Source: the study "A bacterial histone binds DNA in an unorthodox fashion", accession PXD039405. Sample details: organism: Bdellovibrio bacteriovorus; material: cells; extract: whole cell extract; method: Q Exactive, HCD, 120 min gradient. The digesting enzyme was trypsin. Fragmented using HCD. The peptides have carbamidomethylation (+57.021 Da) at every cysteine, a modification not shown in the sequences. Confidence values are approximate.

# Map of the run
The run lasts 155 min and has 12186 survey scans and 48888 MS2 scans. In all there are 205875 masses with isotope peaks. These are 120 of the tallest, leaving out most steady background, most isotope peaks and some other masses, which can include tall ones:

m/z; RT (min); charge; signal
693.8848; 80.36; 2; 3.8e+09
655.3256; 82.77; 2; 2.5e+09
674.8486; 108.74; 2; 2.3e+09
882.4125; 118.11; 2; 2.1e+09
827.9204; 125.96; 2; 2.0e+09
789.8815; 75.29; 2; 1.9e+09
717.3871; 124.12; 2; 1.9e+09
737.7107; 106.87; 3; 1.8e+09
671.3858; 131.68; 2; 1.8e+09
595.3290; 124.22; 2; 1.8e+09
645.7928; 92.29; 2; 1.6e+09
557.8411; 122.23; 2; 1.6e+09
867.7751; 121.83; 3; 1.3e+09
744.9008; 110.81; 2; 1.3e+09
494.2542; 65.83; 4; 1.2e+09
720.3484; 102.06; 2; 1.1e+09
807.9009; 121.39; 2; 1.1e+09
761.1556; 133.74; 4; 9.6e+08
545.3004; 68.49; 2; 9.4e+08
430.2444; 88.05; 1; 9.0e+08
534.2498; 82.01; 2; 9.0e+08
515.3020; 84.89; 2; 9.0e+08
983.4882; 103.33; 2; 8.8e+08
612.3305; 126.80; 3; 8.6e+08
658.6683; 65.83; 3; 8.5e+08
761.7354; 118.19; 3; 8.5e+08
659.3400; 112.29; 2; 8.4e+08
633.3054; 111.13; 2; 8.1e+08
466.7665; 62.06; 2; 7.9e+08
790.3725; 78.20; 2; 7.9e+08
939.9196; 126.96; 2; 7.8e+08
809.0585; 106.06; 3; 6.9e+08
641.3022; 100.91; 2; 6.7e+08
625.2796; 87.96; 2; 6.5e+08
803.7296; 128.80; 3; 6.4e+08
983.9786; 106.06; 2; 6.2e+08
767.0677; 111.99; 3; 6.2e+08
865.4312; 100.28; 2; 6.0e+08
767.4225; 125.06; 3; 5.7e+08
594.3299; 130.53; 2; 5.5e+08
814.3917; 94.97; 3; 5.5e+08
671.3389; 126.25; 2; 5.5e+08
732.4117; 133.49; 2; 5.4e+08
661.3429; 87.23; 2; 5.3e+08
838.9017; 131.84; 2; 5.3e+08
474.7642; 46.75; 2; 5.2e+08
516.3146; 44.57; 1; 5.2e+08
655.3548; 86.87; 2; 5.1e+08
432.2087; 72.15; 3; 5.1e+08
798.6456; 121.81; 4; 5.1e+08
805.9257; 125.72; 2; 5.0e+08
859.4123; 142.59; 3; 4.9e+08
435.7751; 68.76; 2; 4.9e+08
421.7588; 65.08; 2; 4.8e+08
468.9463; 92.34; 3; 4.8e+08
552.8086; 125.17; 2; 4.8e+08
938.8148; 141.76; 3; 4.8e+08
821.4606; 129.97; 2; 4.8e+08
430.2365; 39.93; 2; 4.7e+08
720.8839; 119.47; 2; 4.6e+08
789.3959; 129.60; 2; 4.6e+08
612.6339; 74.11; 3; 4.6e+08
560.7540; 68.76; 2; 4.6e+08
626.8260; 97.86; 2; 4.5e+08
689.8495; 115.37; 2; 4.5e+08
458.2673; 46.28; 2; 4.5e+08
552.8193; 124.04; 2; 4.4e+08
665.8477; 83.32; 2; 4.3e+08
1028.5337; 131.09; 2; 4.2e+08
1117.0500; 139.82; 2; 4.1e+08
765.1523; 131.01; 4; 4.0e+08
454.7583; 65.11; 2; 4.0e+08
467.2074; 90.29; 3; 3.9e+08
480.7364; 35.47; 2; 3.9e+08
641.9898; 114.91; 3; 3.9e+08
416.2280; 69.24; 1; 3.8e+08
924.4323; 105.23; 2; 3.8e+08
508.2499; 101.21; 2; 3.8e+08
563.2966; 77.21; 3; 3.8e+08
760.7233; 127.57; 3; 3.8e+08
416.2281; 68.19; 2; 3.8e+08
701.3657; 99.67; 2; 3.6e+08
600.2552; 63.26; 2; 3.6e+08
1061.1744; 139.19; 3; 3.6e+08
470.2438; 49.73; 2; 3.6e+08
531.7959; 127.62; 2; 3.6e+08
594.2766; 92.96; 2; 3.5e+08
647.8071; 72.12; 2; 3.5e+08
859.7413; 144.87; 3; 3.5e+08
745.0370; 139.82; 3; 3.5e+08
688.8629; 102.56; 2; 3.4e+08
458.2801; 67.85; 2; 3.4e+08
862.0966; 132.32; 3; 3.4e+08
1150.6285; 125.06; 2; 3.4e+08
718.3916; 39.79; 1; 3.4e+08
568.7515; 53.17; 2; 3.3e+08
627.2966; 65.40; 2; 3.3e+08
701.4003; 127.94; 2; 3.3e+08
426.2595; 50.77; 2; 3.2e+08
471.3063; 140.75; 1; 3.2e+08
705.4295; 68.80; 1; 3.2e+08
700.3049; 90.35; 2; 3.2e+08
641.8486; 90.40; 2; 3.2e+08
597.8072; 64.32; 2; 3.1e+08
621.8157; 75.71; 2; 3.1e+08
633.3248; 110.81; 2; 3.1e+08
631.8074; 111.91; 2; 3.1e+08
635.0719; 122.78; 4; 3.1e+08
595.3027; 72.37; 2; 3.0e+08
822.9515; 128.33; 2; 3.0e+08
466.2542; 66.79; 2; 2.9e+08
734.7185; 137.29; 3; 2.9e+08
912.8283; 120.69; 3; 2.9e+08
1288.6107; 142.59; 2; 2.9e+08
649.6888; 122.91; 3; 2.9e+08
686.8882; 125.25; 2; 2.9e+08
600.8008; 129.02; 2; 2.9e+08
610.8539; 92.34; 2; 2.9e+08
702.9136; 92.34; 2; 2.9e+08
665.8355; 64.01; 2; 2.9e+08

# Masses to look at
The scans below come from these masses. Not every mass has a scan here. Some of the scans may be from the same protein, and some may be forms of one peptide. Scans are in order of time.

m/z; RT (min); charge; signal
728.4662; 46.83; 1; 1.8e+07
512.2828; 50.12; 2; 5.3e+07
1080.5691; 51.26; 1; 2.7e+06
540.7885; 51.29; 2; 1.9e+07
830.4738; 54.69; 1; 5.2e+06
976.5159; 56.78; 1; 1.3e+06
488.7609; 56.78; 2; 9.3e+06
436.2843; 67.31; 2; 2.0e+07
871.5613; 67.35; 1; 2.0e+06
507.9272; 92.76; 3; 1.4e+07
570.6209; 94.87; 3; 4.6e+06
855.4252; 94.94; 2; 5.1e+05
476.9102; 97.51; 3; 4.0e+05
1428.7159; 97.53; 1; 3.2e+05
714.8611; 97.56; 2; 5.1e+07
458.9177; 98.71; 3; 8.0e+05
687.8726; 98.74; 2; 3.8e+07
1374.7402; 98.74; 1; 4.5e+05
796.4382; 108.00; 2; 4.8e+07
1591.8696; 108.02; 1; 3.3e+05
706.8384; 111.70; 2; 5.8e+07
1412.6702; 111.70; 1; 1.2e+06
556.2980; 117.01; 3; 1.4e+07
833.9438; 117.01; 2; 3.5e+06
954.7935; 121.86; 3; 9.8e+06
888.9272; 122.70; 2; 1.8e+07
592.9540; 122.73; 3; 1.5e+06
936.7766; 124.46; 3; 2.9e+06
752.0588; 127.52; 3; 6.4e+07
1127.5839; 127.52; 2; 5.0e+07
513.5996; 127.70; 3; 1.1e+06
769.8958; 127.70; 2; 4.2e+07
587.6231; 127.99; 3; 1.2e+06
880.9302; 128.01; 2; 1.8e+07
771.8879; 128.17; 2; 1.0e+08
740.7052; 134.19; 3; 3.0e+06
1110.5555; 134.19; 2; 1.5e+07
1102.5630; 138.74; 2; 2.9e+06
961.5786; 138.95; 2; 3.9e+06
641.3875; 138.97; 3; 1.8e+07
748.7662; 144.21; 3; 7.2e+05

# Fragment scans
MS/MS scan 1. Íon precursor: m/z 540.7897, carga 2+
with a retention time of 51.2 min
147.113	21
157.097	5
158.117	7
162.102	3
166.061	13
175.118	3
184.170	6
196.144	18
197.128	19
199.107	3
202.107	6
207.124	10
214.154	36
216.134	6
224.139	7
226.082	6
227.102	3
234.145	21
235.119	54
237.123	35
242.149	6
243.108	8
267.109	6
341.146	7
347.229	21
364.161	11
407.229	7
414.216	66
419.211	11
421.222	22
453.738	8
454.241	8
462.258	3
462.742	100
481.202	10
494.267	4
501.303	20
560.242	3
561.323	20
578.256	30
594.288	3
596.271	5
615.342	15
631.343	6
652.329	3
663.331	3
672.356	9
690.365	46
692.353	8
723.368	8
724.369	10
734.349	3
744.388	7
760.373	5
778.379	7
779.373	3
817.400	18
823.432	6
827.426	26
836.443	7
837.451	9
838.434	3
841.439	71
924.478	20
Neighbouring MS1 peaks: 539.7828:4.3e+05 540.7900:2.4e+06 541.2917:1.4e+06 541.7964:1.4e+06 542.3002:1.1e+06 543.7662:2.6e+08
Peptide matches:
1. GVPHEVDLSK, 0.99
Peak annotations: 147.113 y1, 157.097 b2, 216.134 y2-H2O, 234.145 y2, 347.229 y3, 364.161 int(PHE), 414.216 y7 2+, 453.738 y8-H2O 2+, 454.241 y8-H2O 2+ isotope, 462.258 y4, 462.742 y8 2+, 481.202 int(HEVD), 561.323 y5, 578.256 int(PHEVD), 672.356 y6-H2O, 690.365 y6, 734.349 b7, 827.426 y7, 924.478 y8

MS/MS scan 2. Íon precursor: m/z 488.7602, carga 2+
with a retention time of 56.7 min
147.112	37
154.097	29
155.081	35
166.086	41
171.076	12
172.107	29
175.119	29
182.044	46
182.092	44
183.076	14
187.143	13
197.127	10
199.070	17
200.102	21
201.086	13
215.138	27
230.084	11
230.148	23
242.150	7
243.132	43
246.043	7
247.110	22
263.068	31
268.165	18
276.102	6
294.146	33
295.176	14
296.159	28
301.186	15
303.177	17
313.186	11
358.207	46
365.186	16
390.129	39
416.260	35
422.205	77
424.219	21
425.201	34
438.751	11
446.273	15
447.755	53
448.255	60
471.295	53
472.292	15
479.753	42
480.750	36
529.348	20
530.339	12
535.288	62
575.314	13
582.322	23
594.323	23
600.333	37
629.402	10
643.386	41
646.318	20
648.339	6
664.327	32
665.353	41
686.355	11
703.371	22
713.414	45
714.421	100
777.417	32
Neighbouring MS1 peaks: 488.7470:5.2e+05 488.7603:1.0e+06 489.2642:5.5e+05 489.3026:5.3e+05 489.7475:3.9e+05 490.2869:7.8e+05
Peptide matches:
1. QALELGAM(ox)K, 0.99
Peak annotations: 147.112 y1, 172.107 a2, 182.092 b2-H2O, 183.076 b2-NH3, 200.102 b2, 230.148 y2-CH4SO, 242.150 int(LGA), 276.102 int(GAM(ox)), 294.146 y2, 295.176 b3-H2O, 296.159 b3-NH3, 301.186 y3-CH4SO, 313.186 b3, 358.207 y4-CH4SO, 365.186 y3, 422.205 y4, 424.219 b4-H2O, 425.201 b4-NH3, 471.295 y5-CH4SO, 479.753 precursor-H2O 2+, 535.288 y5, 594.323 b6-H2O, 600.333 y6-CH4SO, 646.318 y6-H2O, 664.327 y6, 665.353 b7-H2O, 713.414 y7-CH4SO, 777.417 y7

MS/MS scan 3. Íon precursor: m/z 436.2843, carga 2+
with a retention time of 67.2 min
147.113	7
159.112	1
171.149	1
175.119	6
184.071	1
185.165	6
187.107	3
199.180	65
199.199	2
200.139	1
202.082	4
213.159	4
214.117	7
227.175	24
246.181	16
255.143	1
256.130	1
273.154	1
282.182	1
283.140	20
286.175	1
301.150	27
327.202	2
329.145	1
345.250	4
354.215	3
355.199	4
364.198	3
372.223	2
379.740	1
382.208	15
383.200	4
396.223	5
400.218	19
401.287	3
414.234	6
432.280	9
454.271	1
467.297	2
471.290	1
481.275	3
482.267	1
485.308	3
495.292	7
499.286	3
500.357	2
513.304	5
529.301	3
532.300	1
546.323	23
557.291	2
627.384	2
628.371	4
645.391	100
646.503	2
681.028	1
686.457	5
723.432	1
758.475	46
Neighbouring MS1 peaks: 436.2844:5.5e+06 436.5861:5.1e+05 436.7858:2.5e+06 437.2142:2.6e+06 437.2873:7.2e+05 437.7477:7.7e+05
Peptide matches:
1. ILVNSVVK, 0.99
Peak annotations: 147.113 y1, 159.112 int(SV-CO), 184.071 int(NS-H2O), 185.165 int(LV-CO), 187.107 int(SV), 199.180 a2, 202.082 int(NS), 213.159 int(LV), 214.117 int(VN), 227.175 b2, 246.181 y2, 283.140 int(VNS-H2O), 286.175 int(SVV), 301.150 int(VNS), 327.202 int(LVN), 345.250 y3, 379.740 y7 2+, 400.218 int(VNSV), 414.234 int(LVNS), 432.280 y4, 529.301 y5-NH3, 546.323 y5, 627.384 y6-H2O, 628.371 y6-NH3, 645.391 y6, 758.475 y7

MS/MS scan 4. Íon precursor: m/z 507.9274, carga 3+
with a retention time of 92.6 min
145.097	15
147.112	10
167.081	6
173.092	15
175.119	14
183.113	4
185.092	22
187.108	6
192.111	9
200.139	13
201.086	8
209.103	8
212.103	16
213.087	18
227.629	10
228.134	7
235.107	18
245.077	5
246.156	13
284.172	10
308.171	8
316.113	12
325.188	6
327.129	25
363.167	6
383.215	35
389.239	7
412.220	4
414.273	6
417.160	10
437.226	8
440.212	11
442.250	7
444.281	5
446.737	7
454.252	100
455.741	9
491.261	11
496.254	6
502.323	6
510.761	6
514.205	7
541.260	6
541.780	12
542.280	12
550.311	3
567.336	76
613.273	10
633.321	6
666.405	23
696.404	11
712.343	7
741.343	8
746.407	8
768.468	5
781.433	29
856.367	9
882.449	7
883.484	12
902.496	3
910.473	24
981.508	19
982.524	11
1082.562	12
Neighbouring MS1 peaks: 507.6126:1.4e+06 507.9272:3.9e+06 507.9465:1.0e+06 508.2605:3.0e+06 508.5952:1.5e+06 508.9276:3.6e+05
Peptide matches:
1. DPNLTAEDVIAHAR, 0.99
Peak annotations: 145.097 int(TA-CO), 173.092 int(TA), 175.119 y1, 185.092 a2, 192.111 y3 2+, 200.139 int(NL-CO), 201.086 int(AE), 209.103 int(AH), 212.103 int(PN), 213.087 b2, 227.629 y4 2+, 228.134 int(NL), 245.077 int(ED), 246.156 y2, 284.172 y5 2+, 316.113 int(AED), 325.188 int(PNL), 327.129 b3, 383.215 y3, 412.220 a4, 417.160 int(TAED), 437.226 y4-NH3, 440.212 b4, 446.737 y8-H2O 2+, 454.252 y4, 455.741 y8 2+, 491.261 y9 2+, 541.260 b5, 541.780 y10 2+, 542.280 y10 2+ isotope, 550.311 y5-NH3, 567.336 y5, 666.405 y6, 741.343 b7, 781.433 y7, 856.367 b8, 910.473 y8, 981.508 y9, 1082.562 y10
Likely interfering peptide: DFNHVVIGHILEK (3+), giving 147.112 y1, 389.239 y3, 502.323 y4, 514.205 b4, 613.273 b5, 696.404 y6, 712.343 b6, 882.449 b8

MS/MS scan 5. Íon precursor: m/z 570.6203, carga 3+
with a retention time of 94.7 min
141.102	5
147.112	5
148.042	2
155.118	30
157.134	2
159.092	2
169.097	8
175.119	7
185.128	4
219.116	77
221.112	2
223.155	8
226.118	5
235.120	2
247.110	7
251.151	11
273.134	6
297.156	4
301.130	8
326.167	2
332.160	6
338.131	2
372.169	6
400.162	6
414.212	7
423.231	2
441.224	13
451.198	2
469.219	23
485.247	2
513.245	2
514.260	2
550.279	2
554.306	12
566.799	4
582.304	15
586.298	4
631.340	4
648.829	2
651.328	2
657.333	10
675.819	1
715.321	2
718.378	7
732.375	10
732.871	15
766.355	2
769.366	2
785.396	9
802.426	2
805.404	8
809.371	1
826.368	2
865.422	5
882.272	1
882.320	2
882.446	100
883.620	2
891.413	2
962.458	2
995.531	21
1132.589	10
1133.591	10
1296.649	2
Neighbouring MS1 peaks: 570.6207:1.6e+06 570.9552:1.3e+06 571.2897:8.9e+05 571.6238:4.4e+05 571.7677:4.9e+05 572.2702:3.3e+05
Peptide matches:
1. M(ox)VPAYHLPQAYTFR, 0.99
Peak annotations: 141.102 int(PA-CO), 169.097 int(PA), 175.119 y1, 219.116 a2, 223.155 int(HL-CO), 226.118 int(PQ), 247.110 b2, 251.151 int(HL), 273.134 int(YH-CO), 297.156 int(PQA), 301.130 int(YH), 332.160 int(PAY), 372.169 int(AYH), 414.212 int(YHL), 423.231 y3, 469.219 int(PAYH), 485.247 int(AYHL), 566.799 y9 2+, 582.304 int(PAYHL), 586.298 y4, 651.328 b6-CH4SO, 657.333 y5, 715.321 b6, 732.375 y12 2+, 732.871 y12 2+ isotope, 785.396 y6, 865.422 y7-NH3, 882.446 y7, 995.531 y8, 1132.589 y9, 1133.591 y9 isotope

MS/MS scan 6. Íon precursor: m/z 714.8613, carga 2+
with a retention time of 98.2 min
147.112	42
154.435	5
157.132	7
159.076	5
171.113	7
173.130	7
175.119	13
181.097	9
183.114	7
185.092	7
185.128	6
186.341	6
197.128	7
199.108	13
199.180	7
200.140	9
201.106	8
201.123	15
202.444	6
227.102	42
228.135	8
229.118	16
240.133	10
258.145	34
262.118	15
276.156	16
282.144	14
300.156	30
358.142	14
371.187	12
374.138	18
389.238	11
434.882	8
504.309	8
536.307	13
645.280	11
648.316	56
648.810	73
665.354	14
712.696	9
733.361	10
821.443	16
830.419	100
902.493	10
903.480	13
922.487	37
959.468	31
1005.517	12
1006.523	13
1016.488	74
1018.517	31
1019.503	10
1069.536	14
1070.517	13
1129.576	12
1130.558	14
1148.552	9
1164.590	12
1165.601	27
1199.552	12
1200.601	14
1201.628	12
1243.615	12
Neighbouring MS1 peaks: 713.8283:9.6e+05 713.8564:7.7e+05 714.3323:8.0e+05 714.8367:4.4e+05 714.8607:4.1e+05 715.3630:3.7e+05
Peptide matches:
1. EVALGEPGELVCR, 0.99
Peak annotations: 175.119 y1, 201.123 a2, 229.118 b2, 282.144 b3-H2O, 300.156 b3, 733.361 y6, 830.419 y7, 959.468 y8, 1016.488 y9, 1129.576 y10, 1200.601 y11

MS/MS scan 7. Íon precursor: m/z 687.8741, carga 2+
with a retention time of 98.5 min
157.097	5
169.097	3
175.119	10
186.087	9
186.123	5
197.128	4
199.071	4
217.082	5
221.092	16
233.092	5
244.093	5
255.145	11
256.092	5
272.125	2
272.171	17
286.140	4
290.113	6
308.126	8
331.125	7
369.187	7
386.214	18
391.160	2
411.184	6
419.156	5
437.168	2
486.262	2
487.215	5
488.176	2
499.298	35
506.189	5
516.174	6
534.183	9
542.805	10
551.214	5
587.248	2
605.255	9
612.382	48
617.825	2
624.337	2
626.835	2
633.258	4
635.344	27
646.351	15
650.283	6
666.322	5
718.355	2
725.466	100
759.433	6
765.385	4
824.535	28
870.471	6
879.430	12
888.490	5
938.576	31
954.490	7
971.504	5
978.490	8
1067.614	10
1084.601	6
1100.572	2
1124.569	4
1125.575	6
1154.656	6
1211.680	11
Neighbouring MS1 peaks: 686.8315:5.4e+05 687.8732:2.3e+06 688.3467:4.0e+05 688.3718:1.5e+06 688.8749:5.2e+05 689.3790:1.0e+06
Peptide matches:
1. YGSENVLILNPR, 0.99
Peak annotations: 175.119 y1, 199.071 int(SE-H2O), 217.082 int(SE), 221.092 b2, 244.093 int(EN), 255.145 y2-NH3, 272.171 y2, 290.113 b3-H2O, 308.126 b3, 331.125 int(SEN), 369.187 y3-NH3, 386.214 y3, 419.156 b4-H2O, 437.168 b4, 499.298 y4, 534.183 b5-NH3, 551.214 b5, 612.382 y5, 633.258 b6-NH3, 650.283 b6, 725.466 y6, 824.535 y7, 938.576 y8, 1067.614 y9, 1154.656 y10, 1211.680 y11

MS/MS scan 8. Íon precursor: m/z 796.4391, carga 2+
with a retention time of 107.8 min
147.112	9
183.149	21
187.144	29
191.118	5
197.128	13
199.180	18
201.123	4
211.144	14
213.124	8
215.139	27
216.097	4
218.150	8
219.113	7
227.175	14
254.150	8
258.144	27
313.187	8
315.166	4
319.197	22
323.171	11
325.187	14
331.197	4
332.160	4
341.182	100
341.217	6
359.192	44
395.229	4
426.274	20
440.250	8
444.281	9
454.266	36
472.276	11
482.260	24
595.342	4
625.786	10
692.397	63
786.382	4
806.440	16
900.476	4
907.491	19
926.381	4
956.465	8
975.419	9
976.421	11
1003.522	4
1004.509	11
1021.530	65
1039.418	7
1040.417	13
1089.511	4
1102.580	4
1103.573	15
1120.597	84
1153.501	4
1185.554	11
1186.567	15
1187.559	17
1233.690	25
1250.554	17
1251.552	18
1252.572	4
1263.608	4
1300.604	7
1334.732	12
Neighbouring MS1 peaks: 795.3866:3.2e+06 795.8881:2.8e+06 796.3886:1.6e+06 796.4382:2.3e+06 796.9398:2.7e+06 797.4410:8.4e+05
Peptide matches:
1. SGLTIVNTNPLYTAK, 0.99
Peak annotations: 147.112 y1, 183.149 int(PL-CO), 187.144 int(LT-CO), 197.128 int(LT-H2O), 201.123 y2-NH3, 211.144 int(PL), 215.139 int(LT), 216.097 int(NT), 218.150 y2, 258.144 b3, 315.166 int(VNT), 319.197 y3, 325.187 int(NPL), 331.197 a4, 341.182 b4-H2O, 359.192 b4, 444.281 a5, 454.266 b5-H2O, 472.276 b5, 482.260 y4, 595.342 y5, 692.397 y6, 806.440 y7, 900.476 b9, 907.491 y8, 1003.522 y9-H2O, 1004.509 y9-NH3, 1021.530 y9, 1102.580 y10-H2O, 1103.573 y10-NH3, 1120.597 y10, 1233.690 y11, 1334.732 y12

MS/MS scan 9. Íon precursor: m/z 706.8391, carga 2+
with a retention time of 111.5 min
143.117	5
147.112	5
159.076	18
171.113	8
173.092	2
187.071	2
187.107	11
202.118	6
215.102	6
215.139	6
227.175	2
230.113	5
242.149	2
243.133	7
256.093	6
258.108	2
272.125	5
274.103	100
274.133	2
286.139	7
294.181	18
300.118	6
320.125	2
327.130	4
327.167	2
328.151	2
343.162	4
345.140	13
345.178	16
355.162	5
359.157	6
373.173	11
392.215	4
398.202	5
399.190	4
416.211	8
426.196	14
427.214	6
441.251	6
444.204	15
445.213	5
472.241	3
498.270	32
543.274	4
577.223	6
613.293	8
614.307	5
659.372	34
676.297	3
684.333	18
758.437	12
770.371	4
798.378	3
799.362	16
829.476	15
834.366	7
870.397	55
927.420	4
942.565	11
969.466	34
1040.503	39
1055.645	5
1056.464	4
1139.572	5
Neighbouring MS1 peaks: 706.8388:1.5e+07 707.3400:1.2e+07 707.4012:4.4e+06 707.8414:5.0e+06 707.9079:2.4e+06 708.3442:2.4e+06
Peptide matches:
1. TGDVAVADADGFFK, 0.99
Peak annotations: 143.117 int(VA-CO), 147.112 y1, 159.076 b2, 171.113 int(VA), 187.071 int(AD), 187.107 int(DV-CO), 215.102 int(DV), 242.149 int(AVA), 256.093 b3-H2O, 258.108 int(ADA), 272.125 int(GDV), 274.103 b3, 286.139 int(DVA), 294.181 y2, 320.125 int(DGF), 343.162 int(GDVA), 345.178 a4, 355.162 b4-H2O, 373.173 b4, 416.211 a5, 426.196 b5-H2O, 441.251 y3, 444.204 b5, 498.270 y4, 543.274 b6, 613.293 y5, 614.307 b7, 684.333 y6, 799.362 y7, 870.397 y8, 969.466 y9, 1040.503 y10, 1139.572 y11
Likely interfering peptide: TGAELLAVPGIASSK (2+), giving 230.113 b3, 359.157 b4, 392.215 y4, 472.241 b5, 659.372 y7, 758.437 y8, 829.476 y9, 942.565 y10, 1055.645 y11

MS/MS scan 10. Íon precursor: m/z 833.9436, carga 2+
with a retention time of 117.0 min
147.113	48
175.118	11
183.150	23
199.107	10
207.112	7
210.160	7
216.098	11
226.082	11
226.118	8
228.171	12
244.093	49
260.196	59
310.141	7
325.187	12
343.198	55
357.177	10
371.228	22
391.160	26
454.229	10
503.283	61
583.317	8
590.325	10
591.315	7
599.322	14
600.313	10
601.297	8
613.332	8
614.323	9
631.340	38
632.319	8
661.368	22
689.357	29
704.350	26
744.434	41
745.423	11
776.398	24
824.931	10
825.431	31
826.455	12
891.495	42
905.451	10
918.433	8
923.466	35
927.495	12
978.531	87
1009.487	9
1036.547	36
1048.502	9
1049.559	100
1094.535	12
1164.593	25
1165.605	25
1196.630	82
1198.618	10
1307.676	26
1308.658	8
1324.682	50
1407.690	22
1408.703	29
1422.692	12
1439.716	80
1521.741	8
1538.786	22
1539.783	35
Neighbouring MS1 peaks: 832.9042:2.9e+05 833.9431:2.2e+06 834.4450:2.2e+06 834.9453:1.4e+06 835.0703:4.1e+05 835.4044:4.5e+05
Peptide matches:
1. KVDQFASFLQNELK, 0.99
Peak annotations: 147.113 y1, 210.160 b2-H2O, 216.098 int(DQ-CO), 228.171 b2, 244.093 int(DQ), 260.196 y2, 325.187 b3-H2O, 343.198 b3, 357.177 int(NEL), 371.228 y3-H2O, 391.160 int(DQF), 454.229 b4-NH3, 503.283 y4, 600.313 b5-H2O, 601.297 b5-NH3, 613.332 y5-H2O, 631.340 y5, 661.368 a6, 689.357 b6, 704.350 b12 2+, 776.398 b7, 824.931 precursor-H2O 2+, 825.431 precursor-NH3 2+, 891.495 y7, 905.451 b8-H2O, 923.466 b8, 978.531 y8, 1036.547 b9, 1049.559 y9, 1196.630 y10, 1307.676 y11-NH3, 1324.682 y11, 1407.690 b12, 1408.703 b12 isotope, 1422.692 y12-NH3, 1439.716 y12, 1538.786 y13, 1539.783 y13 isotope

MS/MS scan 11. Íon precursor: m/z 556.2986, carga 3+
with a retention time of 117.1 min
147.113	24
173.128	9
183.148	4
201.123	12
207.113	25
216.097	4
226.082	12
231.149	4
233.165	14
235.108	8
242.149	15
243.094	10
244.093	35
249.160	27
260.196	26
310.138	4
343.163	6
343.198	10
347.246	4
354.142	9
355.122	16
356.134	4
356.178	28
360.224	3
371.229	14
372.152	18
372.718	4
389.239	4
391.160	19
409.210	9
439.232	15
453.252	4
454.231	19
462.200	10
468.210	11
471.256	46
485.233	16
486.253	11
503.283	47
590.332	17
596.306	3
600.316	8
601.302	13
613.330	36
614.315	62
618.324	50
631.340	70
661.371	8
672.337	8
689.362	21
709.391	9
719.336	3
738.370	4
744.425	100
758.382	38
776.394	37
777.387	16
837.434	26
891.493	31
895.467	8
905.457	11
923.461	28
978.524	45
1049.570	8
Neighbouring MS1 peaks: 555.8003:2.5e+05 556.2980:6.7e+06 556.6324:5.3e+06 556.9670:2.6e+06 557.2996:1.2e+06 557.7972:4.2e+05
The same neutral mass as scan 10, at another charge and at about the same time. Recurring here: scan 10's b8, y1, y2, y4, y5, y7, y8 and y9.
Peptide matches:
1. KVDQFASFLQNELK, 0.99
Peak annotations: 147.113 y1, 207.113 int(SF-CO), 216.097 int(DQ-CO), 235.108 int(SF), 242.149 int(LQ), 244.093 int(DQ), 260.196 y2, 343.163 int(VDQ), 343.198 b3, 354.142 int(QNE-H2O), 371.229 y3-H2O, 372.152 int(QNE), 372.718 y6 2+, 389.239 y3, 391.160 int(DQF), 454.231 b4-NH3, 462.200 int(DQFA), 471.256 b4, 485.233 int(LQNE), 486.253 y4-NH3, 503.283 y4, 590.332 a5, 600.316 b5-H2O, 601.302 b5-NH3, 613.330 y5-H2O, 614.315 y5-NH3, 618.324 b5, 631.340 y5, 661.371 a6, 672.337 b6-NH3, 689.362 b6, 744.425 y6, 758.382 b7-H2O, 776.394 b7, 891.493 y7, 895.467 a8, 905.457 b8-H2O, 923.461 b8, 978.524 y8, 1049.570 y9

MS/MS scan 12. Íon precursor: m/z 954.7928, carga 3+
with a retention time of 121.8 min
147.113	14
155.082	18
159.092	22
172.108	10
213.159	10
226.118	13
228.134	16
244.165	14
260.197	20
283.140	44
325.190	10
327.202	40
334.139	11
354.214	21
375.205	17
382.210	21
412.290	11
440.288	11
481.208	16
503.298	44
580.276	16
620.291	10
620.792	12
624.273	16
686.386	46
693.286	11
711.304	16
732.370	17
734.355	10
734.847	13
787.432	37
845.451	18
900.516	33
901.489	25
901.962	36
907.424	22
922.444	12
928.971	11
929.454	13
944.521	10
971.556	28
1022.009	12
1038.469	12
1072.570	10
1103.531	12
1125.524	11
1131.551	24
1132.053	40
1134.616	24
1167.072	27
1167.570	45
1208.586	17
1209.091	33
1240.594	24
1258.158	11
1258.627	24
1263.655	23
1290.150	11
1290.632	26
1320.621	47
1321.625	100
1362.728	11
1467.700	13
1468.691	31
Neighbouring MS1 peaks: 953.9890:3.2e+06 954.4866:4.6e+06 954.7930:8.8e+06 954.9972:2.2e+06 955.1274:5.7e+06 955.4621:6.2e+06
Peptide matches:
1. GPQVM(ox)AGYWN(deam)RPDETAQVLNDGWLK, 0.75
2. GPQVM(ox)AGYWNRPDETAQVLNDGWLK with an M+1 precursor, 0.10
Peak annotations for the first candidate: 147.113 y1, 155.082 b2, 159.092 immonium W, 260.197 y2, 283.140 b3, 325.190 int(PQV), 327.202 int(VLN), 354.214 a4, 382.210 b4, 503.298 y4, 732.370 y6, 845.451 y7, 928.971 y16 2+, 944.521 y8, 1022.009 y17 2+, 1072.570 y9, 1103.531 y18 2+, 1132.053 y19 2+, 1167.570 y20 2+

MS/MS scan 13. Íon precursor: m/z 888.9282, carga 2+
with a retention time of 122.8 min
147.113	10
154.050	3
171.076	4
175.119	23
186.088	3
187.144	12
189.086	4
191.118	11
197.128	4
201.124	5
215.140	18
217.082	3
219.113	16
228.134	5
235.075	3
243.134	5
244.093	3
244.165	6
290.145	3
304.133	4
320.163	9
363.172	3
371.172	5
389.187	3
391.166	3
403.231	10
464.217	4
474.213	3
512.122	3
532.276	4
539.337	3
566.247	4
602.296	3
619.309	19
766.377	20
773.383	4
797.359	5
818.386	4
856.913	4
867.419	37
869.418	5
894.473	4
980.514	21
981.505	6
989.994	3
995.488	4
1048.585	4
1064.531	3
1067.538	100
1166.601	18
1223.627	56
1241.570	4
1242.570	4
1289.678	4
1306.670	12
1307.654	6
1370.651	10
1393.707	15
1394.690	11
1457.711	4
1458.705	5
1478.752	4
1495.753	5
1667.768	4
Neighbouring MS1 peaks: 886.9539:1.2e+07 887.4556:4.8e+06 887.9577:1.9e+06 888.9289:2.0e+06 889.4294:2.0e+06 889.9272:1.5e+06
Peptide matches:
1. AFTSM(ox)GVSLTFSELDR, 0.99
Peak annotations: 171.076 int(TS-H2O), 175.119 y1, 187.144 int(LT-CO), 189.086 int(TS), 191.118 a2, 197.128 int(LT-H2O), 201.124 int(SL), 215.140 int(LT), 217.082 int(SE), 219.113 b2, 235.075 int(SM(ox)), 243.134 int(EL), 290.145 y2, 304.133 int(M(ox)GV), 320.163 b3, 389.187 b4-H2O, 391.166 int(SM(ox)GV), 403.231 y3, 532.276 y4, 619.309 y5, 766.377 y6, 797.359 b8, 867.419 y7, 980.514 y8, 1067.538 y9, 1166.601 y10, 1223.627 y11, 1306.670 y12-CH4SO, 1370.651 y12, 1393.707 y13-CH4SO, 1457.711 y13, 1458.705 y13 isotope

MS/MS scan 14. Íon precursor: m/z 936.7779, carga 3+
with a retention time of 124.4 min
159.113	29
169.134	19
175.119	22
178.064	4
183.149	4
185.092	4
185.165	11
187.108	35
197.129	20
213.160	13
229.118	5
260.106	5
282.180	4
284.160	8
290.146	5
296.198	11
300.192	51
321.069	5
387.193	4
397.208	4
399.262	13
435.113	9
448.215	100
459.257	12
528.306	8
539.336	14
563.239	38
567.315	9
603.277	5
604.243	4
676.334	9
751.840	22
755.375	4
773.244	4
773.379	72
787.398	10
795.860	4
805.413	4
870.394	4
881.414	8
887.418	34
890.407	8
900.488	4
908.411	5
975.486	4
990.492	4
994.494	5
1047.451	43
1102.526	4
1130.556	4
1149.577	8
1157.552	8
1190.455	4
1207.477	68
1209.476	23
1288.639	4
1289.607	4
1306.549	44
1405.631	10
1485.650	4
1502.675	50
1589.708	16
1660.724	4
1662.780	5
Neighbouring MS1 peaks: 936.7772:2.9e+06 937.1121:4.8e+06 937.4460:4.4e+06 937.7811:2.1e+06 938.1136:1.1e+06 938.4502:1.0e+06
Peptide matches:
1. SVIVEGYGLTEASPVVCCNPIDGTDR, 0.99
Peak annotations: 159.113 a2, 169.134 int(PV-CO), 175.119 y1, 185.092 int(SP), 185.165 int(VI-CO), 187.108 b2, 197.129 int(PV), 213.160 int(VI), 229.118 int(VE), 260.106 int(VC), 282.180 b3-H2O, 284.160 int(SPV), 290.146 y2, 296.198 int(PVV), 300.192 b3, 321.069 int(CC), 387.193 y7 2+, 399.262 b4, 435.113 int(CCN), 448.215 y4, 528.306 b5, 563.239 y5, 567.315 b6-H2O, 604.243 y10 2+, 676.334 y6, 751.840 y13 2+, 755.375 y7-H2O, 773.379 y7, 787.398 b8-H2O, 805.413 b8, 870.394 y8-NH3, 887.418 y8, 900.488 b9-H2O, 1047.451 y9, 1190.455 y10-NH3, 1207.477 y10, 1288.639 b13-H2O, 1306.549 y11, 1405.631 y12, 1485.650 y13-NH3, 1502.675 y13, 1589.708 y14, 1660.724 y15

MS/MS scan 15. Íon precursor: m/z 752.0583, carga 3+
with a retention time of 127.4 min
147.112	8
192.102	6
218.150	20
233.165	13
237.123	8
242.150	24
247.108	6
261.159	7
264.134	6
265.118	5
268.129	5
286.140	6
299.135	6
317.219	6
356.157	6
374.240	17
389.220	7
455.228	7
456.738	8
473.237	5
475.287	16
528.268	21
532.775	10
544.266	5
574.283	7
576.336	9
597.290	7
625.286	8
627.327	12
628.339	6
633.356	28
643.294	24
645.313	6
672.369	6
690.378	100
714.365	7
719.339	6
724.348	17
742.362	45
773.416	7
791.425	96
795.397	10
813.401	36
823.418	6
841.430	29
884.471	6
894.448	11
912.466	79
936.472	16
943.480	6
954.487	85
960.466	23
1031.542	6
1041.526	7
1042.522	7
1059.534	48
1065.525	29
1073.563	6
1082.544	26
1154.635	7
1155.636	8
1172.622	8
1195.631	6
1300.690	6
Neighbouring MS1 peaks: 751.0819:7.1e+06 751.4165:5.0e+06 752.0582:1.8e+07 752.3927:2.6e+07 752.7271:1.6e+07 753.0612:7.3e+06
Peptide matches:
1. VPTSLEDVAFLQYTGGTTGVAK, 0.98
Peak annotations: 147.112 y1, 218.150 y2, 233.165 int(FL-CO), 237.123 int(YT-CO), 242.150 int(LQ), 247.108 int(YT-H2O), 261.159 int(FL), 265.118 int(YT), 268.129 int(PTS-H2O), 286.140 int(PTS), 317.219 y3, 374.240 y4, 389.220 int(FLQ), 475.287 y5, 528.268 int(PTSLE), 532.775 y11-H2O 2+, 576.336 y6, 633.356 y7, 643.294 int(PTSLED), 672.369 y8-H2O, 690.378 y8, 714.365 a7, 724.348 b7-H2O, 742.362 b7, 773.416 y9-H2O, 791.425 y9, 823.418 b8-H2O, 841.430 b8, 884.471 a9, 894.448 b9-H2O, 912.466 b9, 936.472 y10-H2O, 954.487 y10, 1031.542 a10, 1041.526 b10-H2O, 1042.522 b10-H2O isotope, 1059.534 b10, 1065.525 y11-NH3, 1082.544 y11, 1172.622 b11, 1195.631 y12

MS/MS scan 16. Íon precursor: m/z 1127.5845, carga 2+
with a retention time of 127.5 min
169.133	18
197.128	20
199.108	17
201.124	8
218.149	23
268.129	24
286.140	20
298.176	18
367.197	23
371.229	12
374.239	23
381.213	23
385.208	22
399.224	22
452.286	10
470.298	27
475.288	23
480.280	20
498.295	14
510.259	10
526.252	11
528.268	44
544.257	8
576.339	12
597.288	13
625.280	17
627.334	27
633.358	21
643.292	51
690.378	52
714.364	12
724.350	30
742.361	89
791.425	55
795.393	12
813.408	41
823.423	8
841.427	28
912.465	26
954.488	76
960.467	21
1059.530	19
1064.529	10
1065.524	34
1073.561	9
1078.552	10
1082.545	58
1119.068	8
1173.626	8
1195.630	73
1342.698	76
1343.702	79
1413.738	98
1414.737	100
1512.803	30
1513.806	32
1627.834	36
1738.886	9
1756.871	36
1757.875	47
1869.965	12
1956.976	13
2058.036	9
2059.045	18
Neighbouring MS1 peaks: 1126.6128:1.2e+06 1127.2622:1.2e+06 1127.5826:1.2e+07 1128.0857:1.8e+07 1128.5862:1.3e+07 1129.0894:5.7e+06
The same neutral mass as scan 15, in a different charge state and at about the same time. The peaks in common include that scan's y5, y6, y7, y8, y9, y10, y11 and y12.
Peptide matches:
1. VPTSLEDVAFLQYTGGTTGVAK, 0.99
Peak annotations: 169.133 a2, 197.128 b2, 199.108 int(PT), 201.124 y2-NH3, 218.149 y2, 268.129 int(PTS-H2O), 286.140 int(PTS), 298.176 b3, 367.197 b4-H2O, 374.239 y4, 385.208 b4, 399.224 int(PTSL), 470.298 a5, 475.288 y5, 480.280 b5-H2O, 498.295 b5, 528.268 int(PTSLE), 576.339 y6, 627.334 b6, 633.358 y7, 643.292 int(PTSLED), 690.378 y8, 714.364 a7, 724.350 b7-H2O, 742.361 b7, 791.425 y9, 823.423 b8-H2O, 841.427 b8, 912.465 b9, 954.488 y10, 1059.530 b10, 1064.529 y11-H2O, 1065.524 y11-NH3, 1082.545 y11, 1119.068 precursor-NH3 2+, 1195.630 y12, 1342.698 y13, 1343.702 y13 isotope, 1413.738 y14, 1414.737 y14 isotope, 1512.803 y15, 1513.806 y15 isotope, 1627.834 y16, 1756.871 y17, 1757.875 y17 isotope, 1869.965 y18, 1956.976 y19, 2058.036 y20, 2059.045 y20 isotope

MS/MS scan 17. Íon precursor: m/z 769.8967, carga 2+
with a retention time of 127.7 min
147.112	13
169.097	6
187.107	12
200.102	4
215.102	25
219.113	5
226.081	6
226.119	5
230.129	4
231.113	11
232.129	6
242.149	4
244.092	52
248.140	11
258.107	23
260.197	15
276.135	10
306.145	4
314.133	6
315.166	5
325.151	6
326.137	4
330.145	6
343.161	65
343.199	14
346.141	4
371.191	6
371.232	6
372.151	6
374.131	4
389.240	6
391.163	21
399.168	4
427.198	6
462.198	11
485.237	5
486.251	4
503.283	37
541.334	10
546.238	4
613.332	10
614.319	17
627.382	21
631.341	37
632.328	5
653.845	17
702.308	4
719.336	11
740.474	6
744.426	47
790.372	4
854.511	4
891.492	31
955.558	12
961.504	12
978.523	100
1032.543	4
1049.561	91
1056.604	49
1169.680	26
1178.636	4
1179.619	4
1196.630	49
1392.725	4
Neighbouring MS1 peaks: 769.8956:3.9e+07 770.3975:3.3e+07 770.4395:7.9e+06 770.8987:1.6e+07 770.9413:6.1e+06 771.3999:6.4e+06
Compared with scan 10, this peptide measures about 128.09 Da lighter. Recurring here: that scan's y1, y2, y4, y5, y7, y8, y9 and y10. Shifted by that mass: scan 10's b3 to 215.102 (b2 here).
Peptide matches:
1. VDQFASFLQNELK, 0.99
Peak annotations: 147.112 y1, 187.107 a2, 215.102 b2, 219.113 int(FA), 242.149 int(LQ), 244.092 int(DQ), 248.140 int(QF-CO), 260.197 y2, 276.135 int(QF), 306.145 int(FAS), 315.166 a3, 325.151 b3-H2O, 326.137 b3-NH3, 343.161 b3, 371.232 y3-H2O, 372.151 int(QNE), 389.240 y3, 391.163 int(DQF), 462.198 int(DQFA), 485.237 int(LQNE), 486.251 y4-NH3, 503.283 y4, 613.332 y5-H2O, 614.319 y5-NH3, 631.341 y5, 653.845 y11-H2O 2+, 744.426 y6, 891.492 y7, 961.504 y8-NH3, 978.523 y8, 1032.543 y9-NH3, 1049.561 y9, 1196.630 y10

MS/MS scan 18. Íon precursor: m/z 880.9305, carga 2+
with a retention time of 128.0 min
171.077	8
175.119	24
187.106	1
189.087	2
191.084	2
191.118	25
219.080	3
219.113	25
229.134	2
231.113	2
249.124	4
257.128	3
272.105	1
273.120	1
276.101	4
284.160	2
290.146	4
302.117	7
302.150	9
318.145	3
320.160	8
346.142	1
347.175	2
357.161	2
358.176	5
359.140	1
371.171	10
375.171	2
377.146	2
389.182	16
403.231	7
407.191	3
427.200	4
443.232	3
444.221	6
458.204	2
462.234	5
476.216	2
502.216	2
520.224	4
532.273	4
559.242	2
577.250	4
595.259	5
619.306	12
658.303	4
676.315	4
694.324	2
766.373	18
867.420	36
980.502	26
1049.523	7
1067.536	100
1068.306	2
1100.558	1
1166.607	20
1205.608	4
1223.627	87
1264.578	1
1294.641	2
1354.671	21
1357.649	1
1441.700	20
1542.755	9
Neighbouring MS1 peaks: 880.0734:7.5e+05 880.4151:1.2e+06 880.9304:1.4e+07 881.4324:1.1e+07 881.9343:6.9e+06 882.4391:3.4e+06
Compared with scan 13, this peptide measures about 16.00 Da lighter. Shared peaks include scan 13's y4, y5, y6, y7, y8, y9, y10 and y11. Moved by the same mass: that scan's y12 to 1354.671, y13 to 1441.700.
Peptide matches:
1. AFTSMGVSLTFSELDR, 0.99
Peak annotations: 171.077 int(TS-H2O), 175.119 y1, 187.106 int(VS), 189.087 int(TS), 191.084 int(SM-CO), 191.118 a2, 219.080 int(SM), 219.113 b2, 231.113 int(FT-H2O), 249.124 int(FT), 273.120 y2-NH3, 276.101 int(SMG), 290.146 y2, 302.150 b3-H2O, 320.160 b3, 375.171 int(SMGV), 389.182 b4-H2O, 403.231 y3, 407.191 b4, 520.224 b5-H2O, 532.273 y4, 577.250 b6-H2O, 595.259 b6, 619.306 y5, 676.315 b7-H2O, 694.324 b7, 766.373 y6, 867.420 y7, 980.502 y8, 1049.523 y9-H2O, 1067.536 y9, 1166.607 y10, 1205.608 y11-H2O, 1223.627 y11, 1354.671 y12, 1441.700 y13, 1542.755 y14

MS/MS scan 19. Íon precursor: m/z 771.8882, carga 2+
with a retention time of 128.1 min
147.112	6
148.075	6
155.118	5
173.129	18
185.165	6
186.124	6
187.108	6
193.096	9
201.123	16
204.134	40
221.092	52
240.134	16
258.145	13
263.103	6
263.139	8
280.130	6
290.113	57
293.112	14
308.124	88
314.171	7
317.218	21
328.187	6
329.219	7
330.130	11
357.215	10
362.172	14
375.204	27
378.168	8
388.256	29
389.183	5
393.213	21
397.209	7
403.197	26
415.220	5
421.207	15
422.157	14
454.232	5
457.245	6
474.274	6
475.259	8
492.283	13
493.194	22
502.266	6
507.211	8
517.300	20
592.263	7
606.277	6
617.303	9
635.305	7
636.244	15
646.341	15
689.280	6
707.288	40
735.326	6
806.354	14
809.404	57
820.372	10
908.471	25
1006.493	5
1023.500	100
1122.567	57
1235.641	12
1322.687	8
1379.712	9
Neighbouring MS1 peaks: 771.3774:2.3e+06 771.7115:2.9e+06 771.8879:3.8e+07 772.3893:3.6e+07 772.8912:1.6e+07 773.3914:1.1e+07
Peptide matches:
1. YGSLVDVYEEAIGK, 0.99
Peak annotations: 147.112 y1, 173.129 int(SL-CO), 186.124 y2-H2O, 187.108 y2-NH3, 193.096 a2, 201.123 int(SL), 204.134 y2, 221.092 b2, 240.134 int(GSL-H2O), 258.145 int(GSL), 263.139 int(VY), 280.130 a3, 290.113 b3-H2O, 293.112 int(YE), 308.124 b3, 314.171 int(VDV), 317.218 y3, 328.187 int(LVD), 330.130 int(EEA), 357.215 int(GSLV), 378.168 int(DVY), 388.256 y4, 393.213 a4, 403.197 b4-H2O, 415.220 int(SLVD), 421.207 b4, 422.157 int(YEE), 493.194 int(YEEA), 502.266 b5-H2O, 507.211 int(DVYE), 517.300 y5, 635.305 b6, 646.341 y6, 809.404 y7, 908.471 y8, 1023.500 y9, 1122.567 y10, 1235.641 y11, 1322.687 y12, 1379.712 y13

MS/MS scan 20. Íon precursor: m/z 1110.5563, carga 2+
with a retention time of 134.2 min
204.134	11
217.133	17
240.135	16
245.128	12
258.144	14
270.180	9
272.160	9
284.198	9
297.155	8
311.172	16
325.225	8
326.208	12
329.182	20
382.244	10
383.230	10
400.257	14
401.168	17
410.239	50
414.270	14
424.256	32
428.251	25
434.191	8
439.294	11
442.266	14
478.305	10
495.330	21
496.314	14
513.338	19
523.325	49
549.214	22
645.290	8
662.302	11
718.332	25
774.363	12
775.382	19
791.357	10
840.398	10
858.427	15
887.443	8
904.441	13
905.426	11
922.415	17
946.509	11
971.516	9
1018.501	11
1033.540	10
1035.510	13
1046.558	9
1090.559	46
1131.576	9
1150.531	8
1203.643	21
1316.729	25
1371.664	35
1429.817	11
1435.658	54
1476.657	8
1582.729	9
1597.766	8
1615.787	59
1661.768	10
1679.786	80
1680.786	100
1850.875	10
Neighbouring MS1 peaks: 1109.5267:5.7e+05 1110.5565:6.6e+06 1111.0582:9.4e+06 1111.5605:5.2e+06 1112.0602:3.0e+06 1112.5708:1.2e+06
Peptide matches:
1. VGTIGLPFPSTDIM(ox)LIDDDGK, 0.99
Peak annotations: 204.134 y2, 240.135 b3-H2O, 258.144 b3, 272.160 int(GTI), 284.198 int(IGL), 329.182 int(GTIG), 400.257 a5, 401.168 int(PSTD), 410.239 b5-H2O, 428.251 b5, 434.191 y4, 523.325 b6-H2O, 549.214 y5, 645.290 int(PFPSTD), 662.302 y6, 718.332 y13 2+, 775.382 y7, 840.398 y15 2+, 922.415 y8, 1035.510 y9, 1150.531 y10, 1371.664 y13-CH4SO, 1435.658 y13, 1582.729 y14, 1615.787 y15-CH4SO, 1661.768 y15-H2O, 1679.786 y15, 1680.786 y15 isotope

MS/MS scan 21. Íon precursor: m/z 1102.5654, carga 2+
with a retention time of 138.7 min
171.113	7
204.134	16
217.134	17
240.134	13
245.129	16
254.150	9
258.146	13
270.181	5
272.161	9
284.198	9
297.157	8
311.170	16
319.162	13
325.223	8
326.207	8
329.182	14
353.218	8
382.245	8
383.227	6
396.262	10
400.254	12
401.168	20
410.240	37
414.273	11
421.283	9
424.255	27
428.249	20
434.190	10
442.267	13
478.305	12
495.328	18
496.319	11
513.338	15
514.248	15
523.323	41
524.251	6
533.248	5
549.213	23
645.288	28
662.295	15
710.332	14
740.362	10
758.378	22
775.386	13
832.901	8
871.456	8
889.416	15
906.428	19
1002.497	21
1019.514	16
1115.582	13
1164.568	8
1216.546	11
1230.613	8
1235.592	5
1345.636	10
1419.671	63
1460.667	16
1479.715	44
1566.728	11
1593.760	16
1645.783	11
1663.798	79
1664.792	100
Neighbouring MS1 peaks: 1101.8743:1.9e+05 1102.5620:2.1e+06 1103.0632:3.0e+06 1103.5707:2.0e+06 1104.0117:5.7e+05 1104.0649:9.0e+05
Relative to scan 20, the neutral mass is about 15.98 Da lighter. Recurring here: scan 20's b3, b5, y2, y4, y5, y6 and y7. Moved by the same mass, divided by the ion's charge: scan 20's y8 to 906.428, y9 to 1019.514, y13 to 1419.671, y13 2+ to 710.332, y14 to 1566.728.
Peptide matches:
1. VGTIGLPFPSTDIMLIDDDGK, 0.99
Peak annotations: 171.113 int(IG), 204.134 y2, 217.134 int(PF-CO), 240.134 b3-H2O, 245.129 int(PF), 254.150 int(GTI-H2O), 258.146 b3, 272.161 int(GTI), 284.198 int(IGL), 319.162 y3, 329.182 int(GTIG), 353.218 b4-H2O, 400.254 a5, 401.168 int(PSTD), 410.240 b5-H2O, 428.249 b5, 434.190 y4, 514.248 int(PSTDI), 523.323 b6-H2O, 549.213 y5, 645.288 int(PFPSTD), 662.295 y6, 710.332 y13 2+, 775.386 y7, 906.428 y8, 1002.497 y9-NH3, 1019.514 y9, 1235.592 y11, 1419.671 y13, 1566.728 y14, 1645.783 y15-H2O, 1663.798 y15, 1664.792 y15 isotope

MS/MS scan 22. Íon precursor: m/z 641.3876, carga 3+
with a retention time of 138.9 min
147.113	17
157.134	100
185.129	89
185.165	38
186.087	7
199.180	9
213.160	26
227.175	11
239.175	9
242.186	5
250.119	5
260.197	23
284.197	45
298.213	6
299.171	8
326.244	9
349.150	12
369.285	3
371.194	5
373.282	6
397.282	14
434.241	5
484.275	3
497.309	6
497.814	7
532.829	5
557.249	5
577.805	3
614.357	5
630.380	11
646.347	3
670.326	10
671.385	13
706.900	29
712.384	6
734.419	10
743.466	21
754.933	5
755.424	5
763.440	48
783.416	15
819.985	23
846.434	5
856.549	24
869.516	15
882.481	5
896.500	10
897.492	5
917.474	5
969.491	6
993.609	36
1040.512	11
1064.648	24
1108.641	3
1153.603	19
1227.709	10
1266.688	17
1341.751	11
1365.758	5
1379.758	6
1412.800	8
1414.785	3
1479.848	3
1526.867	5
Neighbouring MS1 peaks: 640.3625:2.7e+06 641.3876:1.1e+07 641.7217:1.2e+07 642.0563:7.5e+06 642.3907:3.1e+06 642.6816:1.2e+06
Peptide matches:
1. AIVILANYAHLLQEILK, 0.99
Peak annotations: 147.113 y1, 157.134 a2, 185.129 b2, 185.165 int(IV-CO), 186.087 int(AN), 199.180 int(IL-CO), 213.160 int(IV), 227.175 int(IL), 242.186 y2-H2O, 260.197 y2, 284.197 b3, 298.213 int(ILA), 299.171 int(LAN), 326.244 int(IVI), 349.150 int(ANY), 369.285 a4, 371.194 int(LQE), 373.282 y3, 397.282 b4, 484.275 int(LLQE), 497.309 y8 2+, 497.814 y8 2+ isotope, 532.829 y9 2+, 614.357 y10 2+, 630.380 y5, 671.385 y11 2+, 706.900 y12 2+, 743.466 y6, 754.933 y13-NH3 2+, 763.440 y13 2+, 819.985 y14 2+, 856.549 y7, 869.516 y15 2+, 993.609 y8, 1064.648 y9, 1227.709 y10, 1341.751 y11, 1412.800 y12

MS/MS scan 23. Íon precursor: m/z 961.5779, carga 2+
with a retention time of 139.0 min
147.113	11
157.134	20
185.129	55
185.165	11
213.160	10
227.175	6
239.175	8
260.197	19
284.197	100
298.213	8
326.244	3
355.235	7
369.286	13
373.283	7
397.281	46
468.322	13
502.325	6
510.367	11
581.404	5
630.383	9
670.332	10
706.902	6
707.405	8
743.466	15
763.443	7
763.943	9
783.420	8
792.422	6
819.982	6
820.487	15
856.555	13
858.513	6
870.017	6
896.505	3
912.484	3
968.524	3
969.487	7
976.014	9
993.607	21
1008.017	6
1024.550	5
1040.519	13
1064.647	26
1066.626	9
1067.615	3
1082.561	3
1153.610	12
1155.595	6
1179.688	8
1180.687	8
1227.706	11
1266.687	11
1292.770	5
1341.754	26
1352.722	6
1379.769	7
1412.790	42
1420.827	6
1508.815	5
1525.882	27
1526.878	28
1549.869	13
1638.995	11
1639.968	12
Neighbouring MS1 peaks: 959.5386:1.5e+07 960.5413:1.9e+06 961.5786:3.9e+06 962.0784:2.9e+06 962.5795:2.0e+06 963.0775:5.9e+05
The same neutral mass as scan 22, at another charge and at about the same time. Shared peaks include that scan's y8, y9, y10, y11, y12, y12 2+, y13 2+ and y14 2+.
Peptide matches:
1. AIVILANYAHLLQEILK, 0.99
Peak annotations: 147.113 y1, 157.134 a2, 185.129 b2, 185.165 int(IV-CO), 213.160 int(IV), 227.175 int(IL), 260.197 y2, 284.197 b3, 298.213 int(ILA), 326.244 int(IVI), 355.235 int(LLQ), 369.286 a4, 373.283 y3, 397.281 b4, 502.325 y4, 510.367 b5, 581.404 b6, 630.383 y5, 706.902 y12 2+, 707.405 y12 2+ isotope, 743.466 y6, 763.443 y13 2+, 763.943 y13 2+ isotope, 819.982 y14 2+, 856.555 y7, 858.513 b8, 993.607 y8, 1064.647 y9, 1179.688 b11, 1180.687 b11 isotope, 1227.706 y10, 1292.770 b12, 1341.754 y11, 1412.790 y12, 1420.827 b13, 1525.882 y13, 1526.878 y13 isotope, 1549.869 b14

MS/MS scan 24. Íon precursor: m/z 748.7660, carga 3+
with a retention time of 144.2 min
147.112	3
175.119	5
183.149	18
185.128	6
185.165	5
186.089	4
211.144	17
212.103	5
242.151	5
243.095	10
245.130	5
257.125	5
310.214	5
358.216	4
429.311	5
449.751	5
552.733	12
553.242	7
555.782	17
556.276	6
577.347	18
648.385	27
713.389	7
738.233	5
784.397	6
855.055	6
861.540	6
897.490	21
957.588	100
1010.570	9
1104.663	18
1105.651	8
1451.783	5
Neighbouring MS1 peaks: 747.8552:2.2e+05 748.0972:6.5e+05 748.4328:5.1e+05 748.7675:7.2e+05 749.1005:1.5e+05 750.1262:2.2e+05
Peptide matches:
1. IAIQM(ox)PNLLQFPIVAFAALR with an M+2 precursor, 0.90
Peak annotations: 175.119 y1, 183.149 int(PI-CO), 185.128 b2, 211.144 int(PI), 212.103 int(PN), 242.151 int(IQ), 245.130 int(FP), 310.214 int(PIV), 358.216 int(FPI), 556.276 b5-NH3, 577.347 y5, 648.385 y6, 784.397 b7, 897.490 b8, 957.588 y9, 1010.570 b9, 1104.663 y10

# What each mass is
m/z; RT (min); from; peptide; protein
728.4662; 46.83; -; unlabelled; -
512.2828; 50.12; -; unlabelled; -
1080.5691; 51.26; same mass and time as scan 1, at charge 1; GVPHEVDLSK; fadD
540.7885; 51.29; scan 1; GVPHEVDLSK; fadD
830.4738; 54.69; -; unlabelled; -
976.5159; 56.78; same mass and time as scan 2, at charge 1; QALELGAM(ox)K; fadD
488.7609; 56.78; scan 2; QALELGAM(ox)K; fadD
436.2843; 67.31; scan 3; ILVNSVVK; fadD
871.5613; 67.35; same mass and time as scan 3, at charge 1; ILVNSVVK; fadD
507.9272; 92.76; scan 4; DPNLTAEDVIAHAR; fadD
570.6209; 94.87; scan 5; M(ox)VPAYHLPQAYTFR; fadD
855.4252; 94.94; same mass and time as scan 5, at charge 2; M(ox)VPAYHLPQAYTFR; fadD
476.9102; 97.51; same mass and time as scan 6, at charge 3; EVALGEPGELVCR; fadD
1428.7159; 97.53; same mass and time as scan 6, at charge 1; EVALGEPGELVCR; fadD
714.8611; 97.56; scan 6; EVALGEPGELVCR; fadD
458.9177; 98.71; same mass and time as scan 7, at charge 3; YGSENVLILNPR; fadD
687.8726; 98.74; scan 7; YGSENVLILNPR; fadD
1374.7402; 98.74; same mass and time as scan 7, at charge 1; YGSENVLILNPR; fadD
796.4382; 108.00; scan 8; SGLTIVNTNPLYTAK; fadD
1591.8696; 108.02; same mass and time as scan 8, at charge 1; SGLTIVNTNPLYTAK; fadD
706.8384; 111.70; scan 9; TGDVAVADADGFFK; fadD
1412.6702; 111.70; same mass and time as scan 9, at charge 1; TGDVAVADADGFFK; fadD
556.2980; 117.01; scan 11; KVDQFASFLQNELK; fadD
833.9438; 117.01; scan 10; KVDQFASFLQNELK; fadD
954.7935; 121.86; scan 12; GPQVM(ox)AGYWN(deam)RPDETAQVLNDGWLK (uncertain); fadD
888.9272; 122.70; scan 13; AFTSM(ox)GVSLTFSELDR; fadD
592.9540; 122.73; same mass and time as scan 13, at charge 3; AFTSM(ox)GVSLTFSELDR; fadD
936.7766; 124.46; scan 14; SVIVEGYGLTEASPVVCCNPIDGTDR; fadD
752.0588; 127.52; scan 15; VPTSLEDVAFLQYTGGTTGVAK; fadD
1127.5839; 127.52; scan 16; VPTSLEDVAFLQYTGGTTGVAK; fadD
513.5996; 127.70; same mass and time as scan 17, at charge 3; VDQFASFLQNELK; fadD
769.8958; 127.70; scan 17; VDQFASFLQNELK; fadD
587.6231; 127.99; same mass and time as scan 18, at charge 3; AFTSMGVSLTFSELDR; fadD
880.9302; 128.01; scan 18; AFTSMGVSLTFSELDR; fadD
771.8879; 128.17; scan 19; YGSLVDVYEEAIGK; fadD
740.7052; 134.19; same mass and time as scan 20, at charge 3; VGTIGLPFPSTDIM(ox)LIDDDGK; fadD
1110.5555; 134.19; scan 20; VGTIGLPFPSTDIM(ox)LIDDDGK; fadD
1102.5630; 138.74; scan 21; VGTIGLPFPSTDIMLIDDDGK; fadD
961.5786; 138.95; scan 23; AIVILANYAHLLQEILK; fadD
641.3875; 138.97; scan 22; AIVILANYAHLLQEILK; fadD
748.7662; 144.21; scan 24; IAIQM(ox)PNLLQFPIVAFAALR with an M+2 precursor; fadD

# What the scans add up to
- Scans 1, 2, 3, 4, 5, 6, 7, 8, 9, 10, 11, 12, 13, 14, 15, 16, 17, 18, 19, 20, 21, 22, 23 and 24: 19 peptides of Long-chain-fatty-acid--CoA ligase (fadD, Q6MM42). These scans cover residues 12-35, 41-70, 77-111, 124-140, 162-169, 174-196, 201-222, 275-286, 351-449 and 505-518 of its 554 residues.